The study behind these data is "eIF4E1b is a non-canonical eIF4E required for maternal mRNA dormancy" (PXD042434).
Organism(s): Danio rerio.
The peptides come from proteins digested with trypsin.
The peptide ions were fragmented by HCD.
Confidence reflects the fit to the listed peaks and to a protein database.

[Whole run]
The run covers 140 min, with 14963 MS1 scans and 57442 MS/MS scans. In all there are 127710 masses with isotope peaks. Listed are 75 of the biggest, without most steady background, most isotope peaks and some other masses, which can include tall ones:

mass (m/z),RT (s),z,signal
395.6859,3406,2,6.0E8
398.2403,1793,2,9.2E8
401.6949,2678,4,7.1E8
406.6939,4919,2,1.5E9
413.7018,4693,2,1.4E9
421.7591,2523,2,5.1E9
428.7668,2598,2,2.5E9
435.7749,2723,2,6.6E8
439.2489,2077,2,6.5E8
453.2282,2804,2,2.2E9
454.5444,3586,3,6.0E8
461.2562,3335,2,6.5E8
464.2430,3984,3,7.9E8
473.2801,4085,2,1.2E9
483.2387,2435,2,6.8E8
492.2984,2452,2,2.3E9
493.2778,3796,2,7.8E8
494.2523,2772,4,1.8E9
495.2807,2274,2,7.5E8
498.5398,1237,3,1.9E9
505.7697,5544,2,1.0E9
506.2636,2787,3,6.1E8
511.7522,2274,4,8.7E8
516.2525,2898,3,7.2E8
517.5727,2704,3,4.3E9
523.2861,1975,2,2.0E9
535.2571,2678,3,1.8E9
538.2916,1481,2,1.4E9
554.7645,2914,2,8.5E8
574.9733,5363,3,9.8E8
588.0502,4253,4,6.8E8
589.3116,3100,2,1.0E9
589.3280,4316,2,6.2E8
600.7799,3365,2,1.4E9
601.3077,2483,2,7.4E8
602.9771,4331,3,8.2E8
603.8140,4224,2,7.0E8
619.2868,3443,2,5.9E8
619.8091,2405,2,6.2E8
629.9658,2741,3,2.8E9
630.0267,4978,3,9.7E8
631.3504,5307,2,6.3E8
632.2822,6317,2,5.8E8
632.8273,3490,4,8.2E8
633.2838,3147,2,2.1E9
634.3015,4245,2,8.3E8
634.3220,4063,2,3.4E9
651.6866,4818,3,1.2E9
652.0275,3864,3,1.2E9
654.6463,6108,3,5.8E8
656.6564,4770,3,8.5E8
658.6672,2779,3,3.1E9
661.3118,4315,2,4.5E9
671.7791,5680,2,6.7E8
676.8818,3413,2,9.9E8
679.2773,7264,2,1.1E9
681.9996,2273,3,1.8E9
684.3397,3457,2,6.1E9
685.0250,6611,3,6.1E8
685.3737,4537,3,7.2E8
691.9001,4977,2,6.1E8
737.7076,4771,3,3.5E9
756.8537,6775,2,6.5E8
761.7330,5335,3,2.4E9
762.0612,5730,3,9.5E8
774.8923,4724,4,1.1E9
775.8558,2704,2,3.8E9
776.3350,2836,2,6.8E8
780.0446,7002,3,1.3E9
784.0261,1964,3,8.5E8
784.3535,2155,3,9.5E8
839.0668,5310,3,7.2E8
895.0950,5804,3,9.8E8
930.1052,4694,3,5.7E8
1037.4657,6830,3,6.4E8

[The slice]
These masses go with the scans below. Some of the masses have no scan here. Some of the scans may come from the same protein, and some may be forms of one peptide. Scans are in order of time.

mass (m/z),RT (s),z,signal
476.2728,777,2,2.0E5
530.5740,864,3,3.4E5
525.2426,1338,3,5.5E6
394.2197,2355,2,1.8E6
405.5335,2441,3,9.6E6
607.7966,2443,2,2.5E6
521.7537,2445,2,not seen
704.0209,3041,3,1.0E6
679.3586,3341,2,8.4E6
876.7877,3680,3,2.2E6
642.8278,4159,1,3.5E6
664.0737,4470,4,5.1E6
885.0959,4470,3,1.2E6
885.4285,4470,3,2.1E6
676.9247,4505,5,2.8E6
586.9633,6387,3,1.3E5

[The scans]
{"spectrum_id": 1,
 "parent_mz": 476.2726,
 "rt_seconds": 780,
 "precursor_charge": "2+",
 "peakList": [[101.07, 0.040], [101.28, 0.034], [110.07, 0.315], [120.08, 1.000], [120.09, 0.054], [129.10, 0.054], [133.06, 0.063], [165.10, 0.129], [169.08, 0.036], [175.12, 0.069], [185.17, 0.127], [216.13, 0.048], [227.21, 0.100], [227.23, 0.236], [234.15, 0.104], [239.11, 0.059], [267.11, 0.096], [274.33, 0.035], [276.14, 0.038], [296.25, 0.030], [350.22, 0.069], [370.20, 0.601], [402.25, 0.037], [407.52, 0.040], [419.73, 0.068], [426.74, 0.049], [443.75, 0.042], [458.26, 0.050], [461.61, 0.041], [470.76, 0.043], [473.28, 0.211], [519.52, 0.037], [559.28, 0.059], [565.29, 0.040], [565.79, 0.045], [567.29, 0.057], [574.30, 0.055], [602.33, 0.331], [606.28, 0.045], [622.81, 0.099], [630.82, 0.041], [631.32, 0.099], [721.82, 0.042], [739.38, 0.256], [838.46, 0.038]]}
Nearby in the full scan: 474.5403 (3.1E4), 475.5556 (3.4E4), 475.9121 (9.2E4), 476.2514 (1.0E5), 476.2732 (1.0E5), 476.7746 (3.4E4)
Proposed sequence: IVHEAVQR (99%)
From: ER membrane protein complex subunit 1 (emc1, A0A8M9PDY1)
Annotation:
370.20	y6++
602.33	y5
110.07	immonium H
739.38	y6
473.28	y4
185.17	a2
267.11	int. HE
175.12	y1
350.22	b3
419.73	y7++
239.11	int. HE-CO
101.07	immonium Q
838.46	y7
402.25	y3

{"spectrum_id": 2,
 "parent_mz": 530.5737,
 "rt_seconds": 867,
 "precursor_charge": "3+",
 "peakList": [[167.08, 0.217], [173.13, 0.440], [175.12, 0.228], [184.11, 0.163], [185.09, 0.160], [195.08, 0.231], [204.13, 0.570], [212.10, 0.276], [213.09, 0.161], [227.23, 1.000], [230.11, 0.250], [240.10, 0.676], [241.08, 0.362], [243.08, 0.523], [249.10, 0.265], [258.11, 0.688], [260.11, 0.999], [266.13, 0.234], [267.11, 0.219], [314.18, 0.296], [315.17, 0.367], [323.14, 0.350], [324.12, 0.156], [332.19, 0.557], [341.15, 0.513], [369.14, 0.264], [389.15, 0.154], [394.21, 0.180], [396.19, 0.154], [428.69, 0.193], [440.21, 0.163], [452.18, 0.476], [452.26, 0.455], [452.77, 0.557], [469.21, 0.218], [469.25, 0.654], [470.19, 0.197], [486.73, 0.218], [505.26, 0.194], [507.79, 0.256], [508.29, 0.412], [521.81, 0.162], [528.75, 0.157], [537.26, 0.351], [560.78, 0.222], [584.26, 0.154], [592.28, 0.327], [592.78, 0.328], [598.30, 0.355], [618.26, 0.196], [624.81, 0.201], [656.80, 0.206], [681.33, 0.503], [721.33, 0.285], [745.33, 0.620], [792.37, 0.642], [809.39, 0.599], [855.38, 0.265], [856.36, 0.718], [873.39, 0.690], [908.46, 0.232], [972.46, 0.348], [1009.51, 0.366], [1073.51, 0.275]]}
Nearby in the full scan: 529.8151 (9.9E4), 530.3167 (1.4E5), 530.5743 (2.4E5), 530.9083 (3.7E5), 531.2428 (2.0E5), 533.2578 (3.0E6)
Proposed sequence: MQEQTVQM(+15.99)EHQGK (99%)
From: ATPase family AAA domain containing 3 (atad3, Q6NZU8)
Annotation:
260.11	b2
856.36	y7-NH3
873.39	y7
258.11	int. QE
240.10	int. QE-H2O
469.25	y4
745.33	y6
809.39	y7-CH4SO
204.13	y2
332.19	y3
243.08	b2-NH3
681.33	y6-CH4SO
315.17	y3-NH3
1009.51	y9-CH4SO
598.30	y5
537.26	y9++
972.46	y8
592.78	y10-NH3++
592.28	y10-H2O++
314.18	y3-H2O
721.33	y12-NH3++
212.10	int. QT-H2O
1073.51	y9
249.10	int. EH-H2O
855.38	y7-H2O
230.11	int. QT
266.13	int. HQ
908.46	y8-CH4SO
267.11	int. EH
486.73	y8++
656.80	y11-H2O++
618.26	b5
505.26	y9-CH4SO++
428.69	y7-NH3++
528.75	y9-NH3++
389.15	b3

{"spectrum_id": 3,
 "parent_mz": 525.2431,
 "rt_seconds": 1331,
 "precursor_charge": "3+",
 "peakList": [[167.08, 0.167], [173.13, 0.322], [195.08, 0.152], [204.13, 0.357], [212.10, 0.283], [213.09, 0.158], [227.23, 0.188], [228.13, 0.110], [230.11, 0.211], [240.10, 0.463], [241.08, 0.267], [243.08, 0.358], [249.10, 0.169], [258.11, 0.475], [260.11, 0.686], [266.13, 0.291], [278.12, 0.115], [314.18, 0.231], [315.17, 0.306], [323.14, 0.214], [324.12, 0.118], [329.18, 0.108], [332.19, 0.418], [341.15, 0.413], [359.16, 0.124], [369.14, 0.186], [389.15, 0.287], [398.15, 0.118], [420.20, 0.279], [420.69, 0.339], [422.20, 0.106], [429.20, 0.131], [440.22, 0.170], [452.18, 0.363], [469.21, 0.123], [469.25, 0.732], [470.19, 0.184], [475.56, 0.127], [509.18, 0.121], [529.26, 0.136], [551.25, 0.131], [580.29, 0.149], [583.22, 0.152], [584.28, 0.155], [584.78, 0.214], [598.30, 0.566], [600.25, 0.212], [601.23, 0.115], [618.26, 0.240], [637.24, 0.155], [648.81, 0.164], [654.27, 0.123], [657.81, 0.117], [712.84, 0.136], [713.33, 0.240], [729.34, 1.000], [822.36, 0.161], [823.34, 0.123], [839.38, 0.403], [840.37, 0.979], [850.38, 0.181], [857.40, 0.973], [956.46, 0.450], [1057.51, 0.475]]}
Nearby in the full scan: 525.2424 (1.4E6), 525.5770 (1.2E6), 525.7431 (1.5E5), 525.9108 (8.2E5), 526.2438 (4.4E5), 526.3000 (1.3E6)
Against scan 2, this peptide measures about 15.99 Da lighter. The peaks in common include scan 2's b2, b3, b5, y2, y3, y4 and y5. Moved by the same mass, divided by the ion's charge: scan 2's y6 to 729.34, y7 to 857.40, y8 to 956.46, y9 to 1057.51, y9++ to 529.26.
Proposed sequence: MQEQTVQMEHQGK (99%)
From: ATPase family AAA domain containing 3 (atad3, Q6NZU8)
Annotation:
729.34	y6
840.37	y7-NH3
857.40	y7
469.25	y4
260.11	b2
598.30	y5
1057.51	y9
258.11	int. QE
240.10	int. QE-H2O
956.46	y8
332.19	y3
341.15	int. EQT-H2O
839.38	y7-H2O
243.08	b2-NH3
204.13	y2
420.69	y7-NH3++
315.17	y3-NH3
266.13	int. HQ
389.15	b3
212.10	int. QT-H2O
420.20	y7-H2O++
618.26	b5
713.33	y12-NH3++
314.18	y3-H2O
584.78	y10-NH3++
600.25	b5-H2O
230.11	int. QT
648.81	y11-H2O++
584.28	y10-H2O++
580.29	y5-H2O
712.84	y12-H2O++
529.26	y9++
429.20	y7++
359.16	int. EQT
398.15	int. MEH
657.81	y11++
601.23	b5-NH3
228.13	int. VQ
329.18	int. QTV

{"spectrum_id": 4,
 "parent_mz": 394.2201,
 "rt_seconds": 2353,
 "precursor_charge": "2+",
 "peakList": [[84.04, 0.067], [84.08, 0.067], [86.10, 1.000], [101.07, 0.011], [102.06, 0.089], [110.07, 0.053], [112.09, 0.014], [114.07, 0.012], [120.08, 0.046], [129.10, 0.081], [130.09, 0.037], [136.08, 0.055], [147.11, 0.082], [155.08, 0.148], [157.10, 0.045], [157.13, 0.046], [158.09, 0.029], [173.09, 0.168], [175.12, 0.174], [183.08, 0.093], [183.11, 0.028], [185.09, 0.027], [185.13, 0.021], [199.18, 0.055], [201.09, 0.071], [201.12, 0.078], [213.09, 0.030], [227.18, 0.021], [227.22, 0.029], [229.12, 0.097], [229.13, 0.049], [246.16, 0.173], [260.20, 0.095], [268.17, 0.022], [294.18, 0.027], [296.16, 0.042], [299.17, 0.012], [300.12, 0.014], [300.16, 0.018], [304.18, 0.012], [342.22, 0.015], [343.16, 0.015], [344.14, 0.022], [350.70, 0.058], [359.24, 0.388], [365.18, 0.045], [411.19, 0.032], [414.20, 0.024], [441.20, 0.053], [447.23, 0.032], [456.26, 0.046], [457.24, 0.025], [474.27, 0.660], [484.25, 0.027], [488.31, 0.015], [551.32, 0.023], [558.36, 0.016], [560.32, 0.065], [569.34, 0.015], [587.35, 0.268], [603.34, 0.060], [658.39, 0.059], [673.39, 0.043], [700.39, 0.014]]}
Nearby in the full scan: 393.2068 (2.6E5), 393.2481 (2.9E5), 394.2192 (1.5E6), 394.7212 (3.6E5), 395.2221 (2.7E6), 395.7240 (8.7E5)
Proposed sequence: EALDLAR (99%)
From: ATPase family AAA domain containing 3 (atad3, Q6NZU8)
Annotation:
86.10	immonium L/I
474.27	y4
359.24	y3
587.35	y5
175.12	y1
246.16	y2
173.09	a2
229.12	int. LD
183.08	b2-H2O
102.06	a1
201.12	int. LD-CO
201.09	b2
84.04	immonium E-H2O
658.39	y6
229.13	y2-NH3
456.26	y4-H2O
157.13	int. AL-CO
296.16	b3-H2O
411.19	b4-H2O
158.09	y1-NH3
294.18	y5++
457.24	y4-NH3
185.13	int. AL
300.16	int. ALD
342.22	y3-NH3
569.34	y5-H2O
112.09	immonium R-NH3

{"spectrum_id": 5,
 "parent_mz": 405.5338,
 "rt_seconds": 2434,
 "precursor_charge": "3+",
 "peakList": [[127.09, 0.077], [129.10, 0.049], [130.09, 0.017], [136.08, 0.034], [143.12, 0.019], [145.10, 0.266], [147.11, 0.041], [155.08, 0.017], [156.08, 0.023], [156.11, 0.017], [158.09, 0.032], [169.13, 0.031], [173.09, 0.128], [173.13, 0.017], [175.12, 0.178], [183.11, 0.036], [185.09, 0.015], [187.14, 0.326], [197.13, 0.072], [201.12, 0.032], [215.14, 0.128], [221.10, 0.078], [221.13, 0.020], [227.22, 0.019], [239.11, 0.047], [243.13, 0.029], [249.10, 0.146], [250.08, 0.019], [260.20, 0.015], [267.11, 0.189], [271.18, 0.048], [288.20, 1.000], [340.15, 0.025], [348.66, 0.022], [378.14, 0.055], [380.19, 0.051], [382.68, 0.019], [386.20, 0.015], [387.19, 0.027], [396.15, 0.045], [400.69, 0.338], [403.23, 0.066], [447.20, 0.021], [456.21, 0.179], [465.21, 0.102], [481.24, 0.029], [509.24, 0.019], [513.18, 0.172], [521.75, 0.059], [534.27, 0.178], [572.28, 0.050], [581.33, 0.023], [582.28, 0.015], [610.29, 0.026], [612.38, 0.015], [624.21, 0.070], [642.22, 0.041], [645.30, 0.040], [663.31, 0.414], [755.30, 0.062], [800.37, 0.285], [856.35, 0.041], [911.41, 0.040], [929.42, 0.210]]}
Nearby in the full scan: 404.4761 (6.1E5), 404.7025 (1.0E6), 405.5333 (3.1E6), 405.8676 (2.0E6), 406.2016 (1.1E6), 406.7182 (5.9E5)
Proposed sequence: ATIEHEMDLR (99%)
From: ATPase family AAA domain containing 3 (atad3, Q6NZU8)
Annotation:
288.20	y2
663.31	y5
400.69	y6++
187.14	int. TI-CO
800.37	y6
145.10	a2
929.42	y7
267.11	int. EH
456.21	y7-H2O++
175.12	y1
534.27	y4
513.18	int. HEMD
249.10	int. EH-H2O
173.09	b2
215.14	int. TI
465.21	y7++
197.13	int. TI-H2O
403.23	y3
521.75	y8++
378.14	int. EHE-H2O
380.19	int. IEH
572.28	y9++
271.18	y2-NH3
239.11	int. EH-CO
396.15	int. EHE
911.41	y7-H2O
645.30	y5-H2O
158.09	y1-NH3
481.24	int. TIEH
243.13	int. IE
509.24	int. IEHE
155.08	b2-H2O
386.20	y3-NH3

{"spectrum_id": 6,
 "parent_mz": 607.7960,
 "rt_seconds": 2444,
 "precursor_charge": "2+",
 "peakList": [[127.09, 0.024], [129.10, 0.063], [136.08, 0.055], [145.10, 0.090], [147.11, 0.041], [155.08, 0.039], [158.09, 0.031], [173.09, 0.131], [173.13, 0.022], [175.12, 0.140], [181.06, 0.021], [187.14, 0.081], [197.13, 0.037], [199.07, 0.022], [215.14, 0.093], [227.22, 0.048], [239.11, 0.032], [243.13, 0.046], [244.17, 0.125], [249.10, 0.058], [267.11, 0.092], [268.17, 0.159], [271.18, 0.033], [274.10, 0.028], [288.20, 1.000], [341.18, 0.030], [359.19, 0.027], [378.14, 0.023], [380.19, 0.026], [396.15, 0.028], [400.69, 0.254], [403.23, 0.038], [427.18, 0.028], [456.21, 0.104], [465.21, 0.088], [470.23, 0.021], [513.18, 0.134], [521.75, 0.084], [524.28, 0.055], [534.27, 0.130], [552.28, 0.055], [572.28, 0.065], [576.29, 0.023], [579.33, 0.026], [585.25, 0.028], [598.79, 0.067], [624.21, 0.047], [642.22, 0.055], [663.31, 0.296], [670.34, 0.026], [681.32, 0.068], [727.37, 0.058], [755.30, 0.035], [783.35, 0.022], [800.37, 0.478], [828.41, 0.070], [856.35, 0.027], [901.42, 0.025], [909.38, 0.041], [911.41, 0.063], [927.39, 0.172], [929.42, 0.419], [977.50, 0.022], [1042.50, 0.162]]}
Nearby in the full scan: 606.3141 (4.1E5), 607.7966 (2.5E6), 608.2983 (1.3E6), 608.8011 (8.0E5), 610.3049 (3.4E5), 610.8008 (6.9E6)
The same neutral mass as scan 5, at another charge and at about the same time. The peaks in common include that scan's y4, y5, y6, y6++, y7, y7++, y8++ and y9++.
Proposed sequence: ATIEHEMDLR (99%)
From: ATPase family AAA domain containing 3 (atad3, Q6NZU8)
Annotation:
288.20	y2
800.37	y6
929.42	y7
663.31	y5
400.69	y6++
927.39	b8
1042.50	y8
268.17	b3-H2O
175.12	y1
513.18	int. HEMD
173.09	b2
534.27	y4
456.21	y7-H2O++
215.14	int. TI
267.11	int. EH
145.10	a2
465.21	y7++
521.75	y8++
187.14	int. TI-CO
681.32	b6
598.79	p-H2O++
572.28	y9++
911.41	y7-H2O
249.10	int. EH-H2O
524.28	a5
552.28	b5
243.13	int. IE
909.38	b8-H2O
155.08	b2-H2O
403.23	y3
197.13	int. TI-H2O
271.18	y2-NH3
239.11	int. EH-CO
158.09	y1-NH3
396.15	int. EHE
380.19	int. IEH
378.14	int. EHE-H2O
783.35	y6-NH3

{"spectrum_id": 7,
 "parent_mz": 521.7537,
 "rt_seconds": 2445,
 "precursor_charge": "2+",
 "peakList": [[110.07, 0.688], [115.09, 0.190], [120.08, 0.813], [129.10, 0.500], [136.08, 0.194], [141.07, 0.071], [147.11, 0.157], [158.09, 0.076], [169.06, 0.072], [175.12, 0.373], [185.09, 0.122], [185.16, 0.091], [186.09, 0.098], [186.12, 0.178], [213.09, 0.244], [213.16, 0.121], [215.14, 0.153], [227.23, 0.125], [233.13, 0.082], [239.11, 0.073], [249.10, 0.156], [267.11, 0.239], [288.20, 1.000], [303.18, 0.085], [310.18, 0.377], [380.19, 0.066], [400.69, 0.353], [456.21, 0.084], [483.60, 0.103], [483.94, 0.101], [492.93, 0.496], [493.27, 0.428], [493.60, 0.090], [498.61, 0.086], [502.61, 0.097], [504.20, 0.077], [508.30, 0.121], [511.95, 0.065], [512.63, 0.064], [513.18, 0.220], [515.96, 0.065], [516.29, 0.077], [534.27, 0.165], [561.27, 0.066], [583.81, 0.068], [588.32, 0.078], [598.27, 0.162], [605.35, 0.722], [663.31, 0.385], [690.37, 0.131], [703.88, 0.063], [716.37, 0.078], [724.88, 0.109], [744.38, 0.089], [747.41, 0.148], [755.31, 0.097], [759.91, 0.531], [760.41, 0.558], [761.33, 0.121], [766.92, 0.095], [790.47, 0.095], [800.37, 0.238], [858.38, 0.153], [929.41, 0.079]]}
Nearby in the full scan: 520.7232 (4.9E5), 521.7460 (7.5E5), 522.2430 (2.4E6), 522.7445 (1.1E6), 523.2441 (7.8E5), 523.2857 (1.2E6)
Relative to scan 6, this peptide measures about 172.08 Da lighter. Shared peaks include that scan's y1, y2, y4, y5, y6, y6++ and y7. Shifted by that mass: that scan's b5 to 380.19 (b3 here), b8 to 755.31 (b6 here).
Proposed sequence: IEHEMDLR (99%)
From: ATPase family AAA domain containing 3 (atad3, Q6NZU8)
Annotation:
288.20	y2
110.07	immonium H
663.31	y5
175.12	y1
400.69	y6++
800.37	y6
513.18	int. HEMD
534.27	y4
215.14	a2
755.31	b6
456.21	y7-H2O++
929.41	y7
158.09	y1-NH3
380.19	b3

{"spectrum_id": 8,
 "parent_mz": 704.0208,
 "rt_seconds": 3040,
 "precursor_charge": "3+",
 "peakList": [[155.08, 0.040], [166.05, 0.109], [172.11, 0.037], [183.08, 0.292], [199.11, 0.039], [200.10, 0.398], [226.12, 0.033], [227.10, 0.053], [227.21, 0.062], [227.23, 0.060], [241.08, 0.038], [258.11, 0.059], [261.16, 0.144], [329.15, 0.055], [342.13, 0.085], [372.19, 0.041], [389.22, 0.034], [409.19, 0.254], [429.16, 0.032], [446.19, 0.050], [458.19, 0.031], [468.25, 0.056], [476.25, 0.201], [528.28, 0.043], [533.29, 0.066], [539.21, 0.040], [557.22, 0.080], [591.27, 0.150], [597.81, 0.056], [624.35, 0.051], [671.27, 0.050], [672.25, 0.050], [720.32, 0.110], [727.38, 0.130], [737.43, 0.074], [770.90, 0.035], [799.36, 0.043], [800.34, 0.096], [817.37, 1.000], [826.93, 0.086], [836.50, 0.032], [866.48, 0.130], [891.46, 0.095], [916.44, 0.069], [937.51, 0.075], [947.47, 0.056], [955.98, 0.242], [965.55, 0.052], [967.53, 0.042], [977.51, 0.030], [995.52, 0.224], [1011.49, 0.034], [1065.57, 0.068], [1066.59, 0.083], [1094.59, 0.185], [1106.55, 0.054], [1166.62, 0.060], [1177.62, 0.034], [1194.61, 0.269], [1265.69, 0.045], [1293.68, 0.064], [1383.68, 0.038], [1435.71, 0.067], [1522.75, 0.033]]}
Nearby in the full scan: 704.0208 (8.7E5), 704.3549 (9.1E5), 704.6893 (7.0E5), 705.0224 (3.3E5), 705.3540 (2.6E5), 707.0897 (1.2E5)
Proposed sequence: AQEELRPLQEVPEDSQNK (99%)
From: ATPase family AAA domain containing 3 (atad3, Q6NZU8)
Annotation:
817.37	y7
200.10	b2
183.08	b2-NH3
1194.61	b10
409.19	y7++
955.98	y16++
476.25	y4
591.27	y5
261.16	y2
727.38	b6
720.32	y6
800.34	y7-NH3
891.46	y15++
826.93	y14++
342.13	int. PED
557.22	int. PEDSQ
937.51	b8
916.44	y8
1065.57	b9
533.29	b9++
1293.68	b11
1166.62	a10
258.11	int. QE
597.81	b10++
947.47	y16-NH3++
468.25	int. PLQE
329.15	b3
227.10	int. PE
671.27	int. PEDSQN
1265.69	a11
799.36	y7-H2O
528.28	int. EELR
372.19	y3-NH3
199.11	int. PE-CO
1383.68	y12
172.11	a2
1011.49	y17-NH3++
389.22	y3
1522.75	y13-NH3
429.16	int. PEDS
458.19	b4

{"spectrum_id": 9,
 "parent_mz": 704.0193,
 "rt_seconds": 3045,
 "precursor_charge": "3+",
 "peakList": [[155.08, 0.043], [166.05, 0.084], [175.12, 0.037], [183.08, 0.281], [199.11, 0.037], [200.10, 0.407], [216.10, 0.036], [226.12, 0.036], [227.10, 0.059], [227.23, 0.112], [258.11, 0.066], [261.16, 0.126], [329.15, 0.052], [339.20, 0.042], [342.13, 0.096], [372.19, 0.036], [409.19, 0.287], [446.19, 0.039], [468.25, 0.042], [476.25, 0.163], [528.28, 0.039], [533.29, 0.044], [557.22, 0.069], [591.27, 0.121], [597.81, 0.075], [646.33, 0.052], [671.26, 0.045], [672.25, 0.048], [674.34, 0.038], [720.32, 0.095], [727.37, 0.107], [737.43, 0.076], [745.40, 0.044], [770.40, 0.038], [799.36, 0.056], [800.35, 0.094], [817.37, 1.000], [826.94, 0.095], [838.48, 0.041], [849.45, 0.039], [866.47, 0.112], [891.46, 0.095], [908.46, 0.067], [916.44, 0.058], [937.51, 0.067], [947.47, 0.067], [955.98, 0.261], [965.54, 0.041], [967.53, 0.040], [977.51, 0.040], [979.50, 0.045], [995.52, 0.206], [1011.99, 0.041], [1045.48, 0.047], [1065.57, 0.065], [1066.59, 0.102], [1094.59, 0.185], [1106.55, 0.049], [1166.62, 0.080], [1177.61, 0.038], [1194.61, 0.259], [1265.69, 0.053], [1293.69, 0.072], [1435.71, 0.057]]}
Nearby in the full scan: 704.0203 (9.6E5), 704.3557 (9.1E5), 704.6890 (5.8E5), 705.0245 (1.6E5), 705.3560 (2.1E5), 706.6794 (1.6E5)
The same precursor as scan 8 and at about the same time. Shared peaks include scan 8's y5, y6, y7, y7++, y8, y14++, y15++ and y16++.
Proposed sequence: AQEELRPLQEVPEDSQNK (99%)
From: ATPase family AAA domain containing 3 (atad3, Q6NZU8)
Annotation:
817.37	y7
200.10	b2
409.19	y7++
183.08	b2-NH3
955.98	y16++
1194.61	b10
476.25	y4
261.16	y2
591.27	y5
727.37	b6
342.13	int. PED
720.32	y6
826.94	y14++
891.46	y15++
800.35	y7-NH3
1166.62	a10
597.81	b10++
1293.69	b11
557.22	int. PEDSQ
937.51	b8
947.47	y16-NH3++
258.11	int. QE
1065.57	b9
227.10	int. PE
916.44	y8
799.36	y7-H2O
1265.69	a11
329.15	b3
1045.48	y9
671.26	int. PEDSQN
533.29	b9++
339.20	int. PLQ
468.25	int. PLQE
528.28	int. EELR
770.40	y13++
199.11	int. PE-CO
372.19	y3-NH3
216.10	int. SQ

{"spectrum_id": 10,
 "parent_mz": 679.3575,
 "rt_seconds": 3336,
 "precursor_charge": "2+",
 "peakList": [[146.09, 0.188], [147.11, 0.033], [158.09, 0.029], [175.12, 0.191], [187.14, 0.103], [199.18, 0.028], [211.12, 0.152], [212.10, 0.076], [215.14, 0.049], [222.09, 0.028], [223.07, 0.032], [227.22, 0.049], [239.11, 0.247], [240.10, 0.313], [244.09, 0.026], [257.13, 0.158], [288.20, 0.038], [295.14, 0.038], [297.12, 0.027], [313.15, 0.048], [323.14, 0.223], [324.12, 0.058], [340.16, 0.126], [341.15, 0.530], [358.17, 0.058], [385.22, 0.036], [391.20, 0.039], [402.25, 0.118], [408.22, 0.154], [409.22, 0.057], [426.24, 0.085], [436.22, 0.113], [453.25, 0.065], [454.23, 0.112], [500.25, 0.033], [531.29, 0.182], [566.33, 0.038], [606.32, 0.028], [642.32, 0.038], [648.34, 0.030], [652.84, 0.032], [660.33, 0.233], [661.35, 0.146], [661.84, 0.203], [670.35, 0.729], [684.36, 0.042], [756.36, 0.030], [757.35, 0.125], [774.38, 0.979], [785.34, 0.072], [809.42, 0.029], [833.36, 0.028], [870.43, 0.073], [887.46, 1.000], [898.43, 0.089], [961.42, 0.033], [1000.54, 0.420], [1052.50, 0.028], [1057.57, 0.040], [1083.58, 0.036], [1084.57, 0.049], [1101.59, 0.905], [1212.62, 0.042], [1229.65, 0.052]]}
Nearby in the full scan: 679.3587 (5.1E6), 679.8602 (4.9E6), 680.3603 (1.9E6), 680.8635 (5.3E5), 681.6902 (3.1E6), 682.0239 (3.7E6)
Proposed sequence: QQTLLNEENLR (99%)
From: ATPase family AAA domain containing 3 (atad3, Q6NZU8)
Annotation:
887.46	y7
774.38	y6
1101.59	y9
670.35	p-H2O++
341.15	b3-NH3
1000.54	y8
240.10	b2-NH3
239.11	b2-H2O
660.33	y5
175.12	y1
531.29	y4
257.13	b2
340.16	b3-H2O
757.35	y6-NH3
402.25	y3
454.23	b4-NH3
187.14	int. TL-CO
870.43	y7-NH3
453.25	b4-H2O
358.17	b3
1229.65	y10
215.14	int. TL
1084.57	y9-NH3
1212.62	y10-NH3
288.20	y2
566.33	b5-H2O
642.32	y5-H2O
1083.58	y9-H2O
385.22	y3-NH3
756.36	y6-H2O
158.09	y1-NH3
809.42	b7-H2O
606.32	y10-H2O++
1052.50	b9-H2O
244.09	int. NE

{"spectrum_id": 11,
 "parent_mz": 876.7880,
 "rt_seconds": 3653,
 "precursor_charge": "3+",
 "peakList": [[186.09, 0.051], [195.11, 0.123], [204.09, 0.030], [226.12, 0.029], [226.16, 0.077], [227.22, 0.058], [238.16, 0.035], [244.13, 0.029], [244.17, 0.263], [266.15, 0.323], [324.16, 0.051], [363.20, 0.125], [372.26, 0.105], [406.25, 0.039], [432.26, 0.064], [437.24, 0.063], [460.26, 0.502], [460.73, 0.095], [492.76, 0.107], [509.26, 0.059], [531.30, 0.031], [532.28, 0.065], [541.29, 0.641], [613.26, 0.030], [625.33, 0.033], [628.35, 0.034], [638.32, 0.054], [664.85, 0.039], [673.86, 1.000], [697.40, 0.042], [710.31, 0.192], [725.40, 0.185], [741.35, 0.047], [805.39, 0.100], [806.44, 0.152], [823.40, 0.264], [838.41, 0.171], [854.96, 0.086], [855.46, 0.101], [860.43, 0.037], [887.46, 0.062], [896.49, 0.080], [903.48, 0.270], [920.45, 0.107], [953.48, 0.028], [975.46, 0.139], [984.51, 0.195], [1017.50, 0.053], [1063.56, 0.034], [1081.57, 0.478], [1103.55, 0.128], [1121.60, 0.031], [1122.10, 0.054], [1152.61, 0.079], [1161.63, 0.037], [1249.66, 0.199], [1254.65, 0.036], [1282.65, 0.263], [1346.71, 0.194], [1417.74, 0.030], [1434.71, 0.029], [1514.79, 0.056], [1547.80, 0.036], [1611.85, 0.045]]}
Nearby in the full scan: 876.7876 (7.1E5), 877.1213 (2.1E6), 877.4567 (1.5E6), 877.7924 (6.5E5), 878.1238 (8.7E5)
Proposed sequence: GQSGGPPELPPPPAPPAPPGGSGAADKPK (99%)
From: ATPase family AAA domain containing 3 (atad3, Q6NZU8)
Annotation:
673.86	y15++
541.29	y12++
460.26	int. PPPPA
1081.57	y12
266.15	int. PPA
903.48	y20++
823.40	b9
1282.65	b14
244.17	y2
1249.66	y14
984.51	y11
1346.71	y15
710.31	b8
363.20	int. PPPA
195.11	int. PP
920.45	b10
492.76	y11++
372.26	y3
855.46	y19++ 13C
805.39	b9-H2O
854.96	y19++
1152.61	y13
226.16	y2-H2O
532.28	y12-H2O++
437.24	int. PPEL
887.46	y10
1514.79	y17
1122.10	y24++ 13C
1017.50	b11
324.16	int. PPE
186.09	b2
1611.85	y18
664.85	y15-H2O++
1547.80	b17
1254.65	a14
1063.56	y12-H2O
625.33	y14++
531.30	int. PPAPPA
1121.60	y24++
1417.74	y16
244.13	int. DK

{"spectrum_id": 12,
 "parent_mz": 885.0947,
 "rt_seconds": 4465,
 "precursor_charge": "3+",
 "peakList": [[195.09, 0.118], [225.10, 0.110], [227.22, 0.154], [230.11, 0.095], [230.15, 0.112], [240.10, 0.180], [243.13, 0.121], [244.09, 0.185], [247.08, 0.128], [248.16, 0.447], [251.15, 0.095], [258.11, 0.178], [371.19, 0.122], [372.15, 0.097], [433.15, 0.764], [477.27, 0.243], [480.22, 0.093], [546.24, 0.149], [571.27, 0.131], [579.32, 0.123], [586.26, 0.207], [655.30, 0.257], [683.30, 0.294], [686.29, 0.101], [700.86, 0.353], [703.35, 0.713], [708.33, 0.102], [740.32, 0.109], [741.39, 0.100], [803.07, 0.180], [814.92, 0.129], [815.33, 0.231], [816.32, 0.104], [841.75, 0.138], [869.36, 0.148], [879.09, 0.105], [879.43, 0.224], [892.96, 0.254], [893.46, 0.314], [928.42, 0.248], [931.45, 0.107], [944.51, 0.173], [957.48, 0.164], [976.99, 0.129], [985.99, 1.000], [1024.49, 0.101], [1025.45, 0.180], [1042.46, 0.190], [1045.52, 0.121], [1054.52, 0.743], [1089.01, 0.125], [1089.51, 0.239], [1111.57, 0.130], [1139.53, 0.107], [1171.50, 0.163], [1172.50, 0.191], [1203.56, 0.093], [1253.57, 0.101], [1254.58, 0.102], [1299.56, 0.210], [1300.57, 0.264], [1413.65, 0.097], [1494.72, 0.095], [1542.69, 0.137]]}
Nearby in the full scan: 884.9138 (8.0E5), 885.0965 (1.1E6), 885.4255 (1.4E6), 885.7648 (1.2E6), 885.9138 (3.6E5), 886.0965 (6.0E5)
Proposed sequence: MDWLHGEGVLDNEGRPVAAETQTK (99%)
From: ATPase family AAA domain containing 3 (atad3, Q6NZU8)
Annotation:
985.99	y19++
433.15	b3
1054.52	y20++
248.16	y2
700.86	y13++
893.46	y17++ 13C
683.30	b5
655.30	a5
892.96	y17++
477.27	y4
1089.51	b20++ 13C
879.43	p-NH3+++
244.09	int. NE
803.07	y22+++
1025.45	b9
944.51	y9
957.48	y18++
546.24	b4
869.36	b7
976.99	y19-H2O++
814.92	y15++
247.08	b2
1089.01	b20++
579.32	y11++
371.19	int. VAAE
1045.52	y20-H2O++
195.09	int. HG
230.15	y2-H2O
740.32	b6
1139.53	b21++
879.09	p-H2O+++
1253.57	b11
1024.49	b19++
251.15	int. LH
230.11	int. TQ
1203.56	b22++

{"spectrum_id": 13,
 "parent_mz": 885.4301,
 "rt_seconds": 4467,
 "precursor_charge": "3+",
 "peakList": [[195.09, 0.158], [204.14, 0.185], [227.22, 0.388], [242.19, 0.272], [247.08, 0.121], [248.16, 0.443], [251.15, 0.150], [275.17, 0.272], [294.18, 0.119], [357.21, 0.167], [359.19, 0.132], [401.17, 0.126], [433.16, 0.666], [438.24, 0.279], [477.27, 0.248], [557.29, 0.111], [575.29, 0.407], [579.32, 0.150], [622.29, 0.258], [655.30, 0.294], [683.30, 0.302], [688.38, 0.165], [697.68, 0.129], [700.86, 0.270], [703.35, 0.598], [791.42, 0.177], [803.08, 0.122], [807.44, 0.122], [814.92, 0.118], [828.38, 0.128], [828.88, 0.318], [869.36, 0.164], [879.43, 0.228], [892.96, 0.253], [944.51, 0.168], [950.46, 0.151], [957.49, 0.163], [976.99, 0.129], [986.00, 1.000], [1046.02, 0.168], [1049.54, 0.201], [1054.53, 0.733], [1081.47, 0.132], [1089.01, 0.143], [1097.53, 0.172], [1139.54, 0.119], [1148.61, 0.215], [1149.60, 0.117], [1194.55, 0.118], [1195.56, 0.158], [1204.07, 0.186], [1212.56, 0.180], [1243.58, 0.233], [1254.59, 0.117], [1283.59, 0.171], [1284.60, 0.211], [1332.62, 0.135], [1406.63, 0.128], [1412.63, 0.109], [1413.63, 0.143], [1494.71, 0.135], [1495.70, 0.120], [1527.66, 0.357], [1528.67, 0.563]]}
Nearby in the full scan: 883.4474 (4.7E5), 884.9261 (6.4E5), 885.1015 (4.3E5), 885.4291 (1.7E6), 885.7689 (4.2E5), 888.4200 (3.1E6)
Proposed sequence: MDWLHGEGVLDNEGRPVAAETQTK as its M+1 isotope (99%)
From: ATPase family AAA domain containing 3 (atad3, Q6NZU8)
Annotation:
986.00	y19++
1054.53	y20++
433.16	b3
248.16	y2
683.30	b5
655.30	a5
700.86	y13++
892.96	y17++
477.27	y4
944.51	y9
1046.02	y20-NH3++
869.36	b7
957.49	y18++
579.32	y11++
1089.01	b20++
359.19	y3-NH3
976.99	y19-H2O++
803.08	y22+++
247.08	b2
1139.54	b21++
814.92	y15++
1194.55	b22-H2O++

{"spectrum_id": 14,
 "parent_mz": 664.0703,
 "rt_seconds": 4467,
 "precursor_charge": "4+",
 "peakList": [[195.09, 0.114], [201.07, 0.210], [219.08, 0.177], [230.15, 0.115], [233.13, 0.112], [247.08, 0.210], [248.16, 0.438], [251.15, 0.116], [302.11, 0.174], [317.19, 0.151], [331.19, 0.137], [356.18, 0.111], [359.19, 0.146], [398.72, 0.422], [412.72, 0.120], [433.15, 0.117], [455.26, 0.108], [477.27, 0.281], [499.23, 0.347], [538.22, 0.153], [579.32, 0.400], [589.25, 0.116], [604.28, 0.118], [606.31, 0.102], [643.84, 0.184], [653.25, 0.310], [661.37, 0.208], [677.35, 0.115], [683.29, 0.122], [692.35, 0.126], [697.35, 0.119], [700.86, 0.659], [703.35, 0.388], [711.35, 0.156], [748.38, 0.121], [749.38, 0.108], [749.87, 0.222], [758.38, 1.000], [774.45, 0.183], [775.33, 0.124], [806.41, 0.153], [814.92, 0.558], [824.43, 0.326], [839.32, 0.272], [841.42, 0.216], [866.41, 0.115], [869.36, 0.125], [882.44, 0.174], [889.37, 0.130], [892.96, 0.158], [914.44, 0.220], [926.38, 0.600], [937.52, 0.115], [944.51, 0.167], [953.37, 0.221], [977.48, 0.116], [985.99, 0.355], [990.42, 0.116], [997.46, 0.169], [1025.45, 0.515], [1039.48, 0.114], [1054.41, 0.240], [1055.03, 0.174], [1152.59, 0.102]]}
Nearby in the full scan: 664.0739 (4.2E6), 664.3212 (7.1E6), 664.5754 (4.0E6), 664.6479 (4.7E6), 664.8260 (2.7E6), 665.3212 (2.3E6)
Same neutral mass as scan 12, in a different charge state and at about the same time. Shared peaks include that scan's y2, y4, y9, y11++, y13++, y15++, y17++ and y19++.
Proposed sequence: MDWLHGEGVLDNEGRPVAAETQTK (90%)
From: ATPase family AAA domain containing 3 (atad3, Q6NZU8)
Annotation:
758.38	y14++
700.86	y13++
926.38	b8
814.92	y15++
1025.45	b9
248.16	y2
579.32	y11++
703.35	y20+++
985.99	y19++
477.27	y4
749.87	y14-NH3++
841.42	y23+++
247.08	b2
643.84	y12++
219.08	a2
302.11	int. DW
997.46	a9
944.51	y9
892.96	y17++
806.41	y15-NH3++
359.19	y3-NH3
692.35	y13-NH3++
869.36	b7
683.29	b5
748.38	y7
433.15	b3
251.15	int. LH
977.48	y19-NH3++
677.35	y6
230.15	y2-H2O
195.09	int. HG
749.38	y14-H2O++
606.31	y5

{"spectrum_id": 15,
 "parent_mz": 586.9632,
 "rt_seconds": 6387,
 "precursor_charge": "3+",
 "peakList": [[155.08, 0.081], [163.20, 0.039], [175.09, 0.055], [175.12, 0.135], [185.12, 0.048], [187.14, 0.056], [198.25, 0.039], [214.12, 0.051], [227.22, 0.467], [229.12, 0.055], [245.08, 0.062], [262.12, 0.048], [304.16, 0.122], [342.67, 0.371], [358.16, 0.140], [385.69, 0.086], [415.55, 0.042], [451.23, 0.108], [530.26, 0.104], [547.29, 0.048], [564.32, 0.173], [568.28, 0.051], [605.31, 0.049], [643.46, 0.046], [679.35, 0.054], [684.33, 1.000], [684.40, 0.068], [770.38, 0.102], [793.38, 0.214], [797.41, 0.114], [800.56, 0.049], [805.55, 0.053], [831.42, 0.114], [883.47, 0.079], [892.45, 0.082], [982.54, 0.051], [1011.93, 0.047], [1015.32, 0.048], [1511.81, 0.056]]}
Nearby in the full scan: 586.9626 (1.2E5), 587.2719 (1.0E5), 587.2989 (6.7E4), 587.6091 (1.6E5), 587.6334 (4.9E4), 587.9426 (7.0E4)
Proposed sequence: IDEIVNFMLPGPEER (98%)
From: ATPase family AAA domain containing 3 (atad3, Q6NZU8)
Annotation:
684.33	y6
342.67	y6++
358.16	b3
175.12	y1
304.16	y2
831.42	b7
797.41	y7
530.26	y4
155.08	int. PG
245.08	int. DE
229.12	b2
214.12	int. VN
262.12	int. NF

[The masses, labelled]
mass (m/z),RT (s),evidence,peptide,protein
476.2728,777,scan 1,IVHEAVQR,emc1
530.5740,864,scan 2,MQEQTVQM(+15.99)EHQGK,atad3
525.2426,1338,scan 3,MQEQTVQMEHQGK,atad3
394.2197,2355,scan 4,EALDLAR,atad3
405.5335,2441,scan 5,ATIEHEMDLR,atad3
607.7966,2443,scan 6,ATIEHEMDLR,atad3
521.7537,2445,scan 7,IEHEMDLR,atad3
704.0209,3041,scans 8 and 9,AQEELRPLQEVPEDSQNK,atad3
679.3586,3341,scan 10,QQTLLNEENLR,atad3
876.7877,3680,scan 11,GQSGGPPELPPPPAPPAPPGGSGAADKPK,atad3
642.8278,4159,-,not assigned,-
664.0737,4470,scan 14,MDWLHGEGVLDNEGRPVAAETQTK,atad3
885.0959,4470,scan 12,MDWLHGEGVLDNEGRPVAAETQTK,atad3
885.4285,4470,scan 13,MDWLHGEGVLDNEGRPVAAETQTK as its M+1 isotope,atad3
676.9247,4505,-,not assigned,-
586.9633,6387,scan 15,IDEIVNFMLPGPEER,atad3

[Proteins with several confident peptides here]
- Scans 2, 3, 4, 5, 6, 7, 8, 9, 10, 11, 12, 13, 14 and 15: 9 peptides of ATPase family AAA domain containing 3 (atad3, Q6NZU8). These scans cover residues 10-38, 67-86, 141-151, 166-175, 461-475, 563-586 and 598-615 of its 621 residues.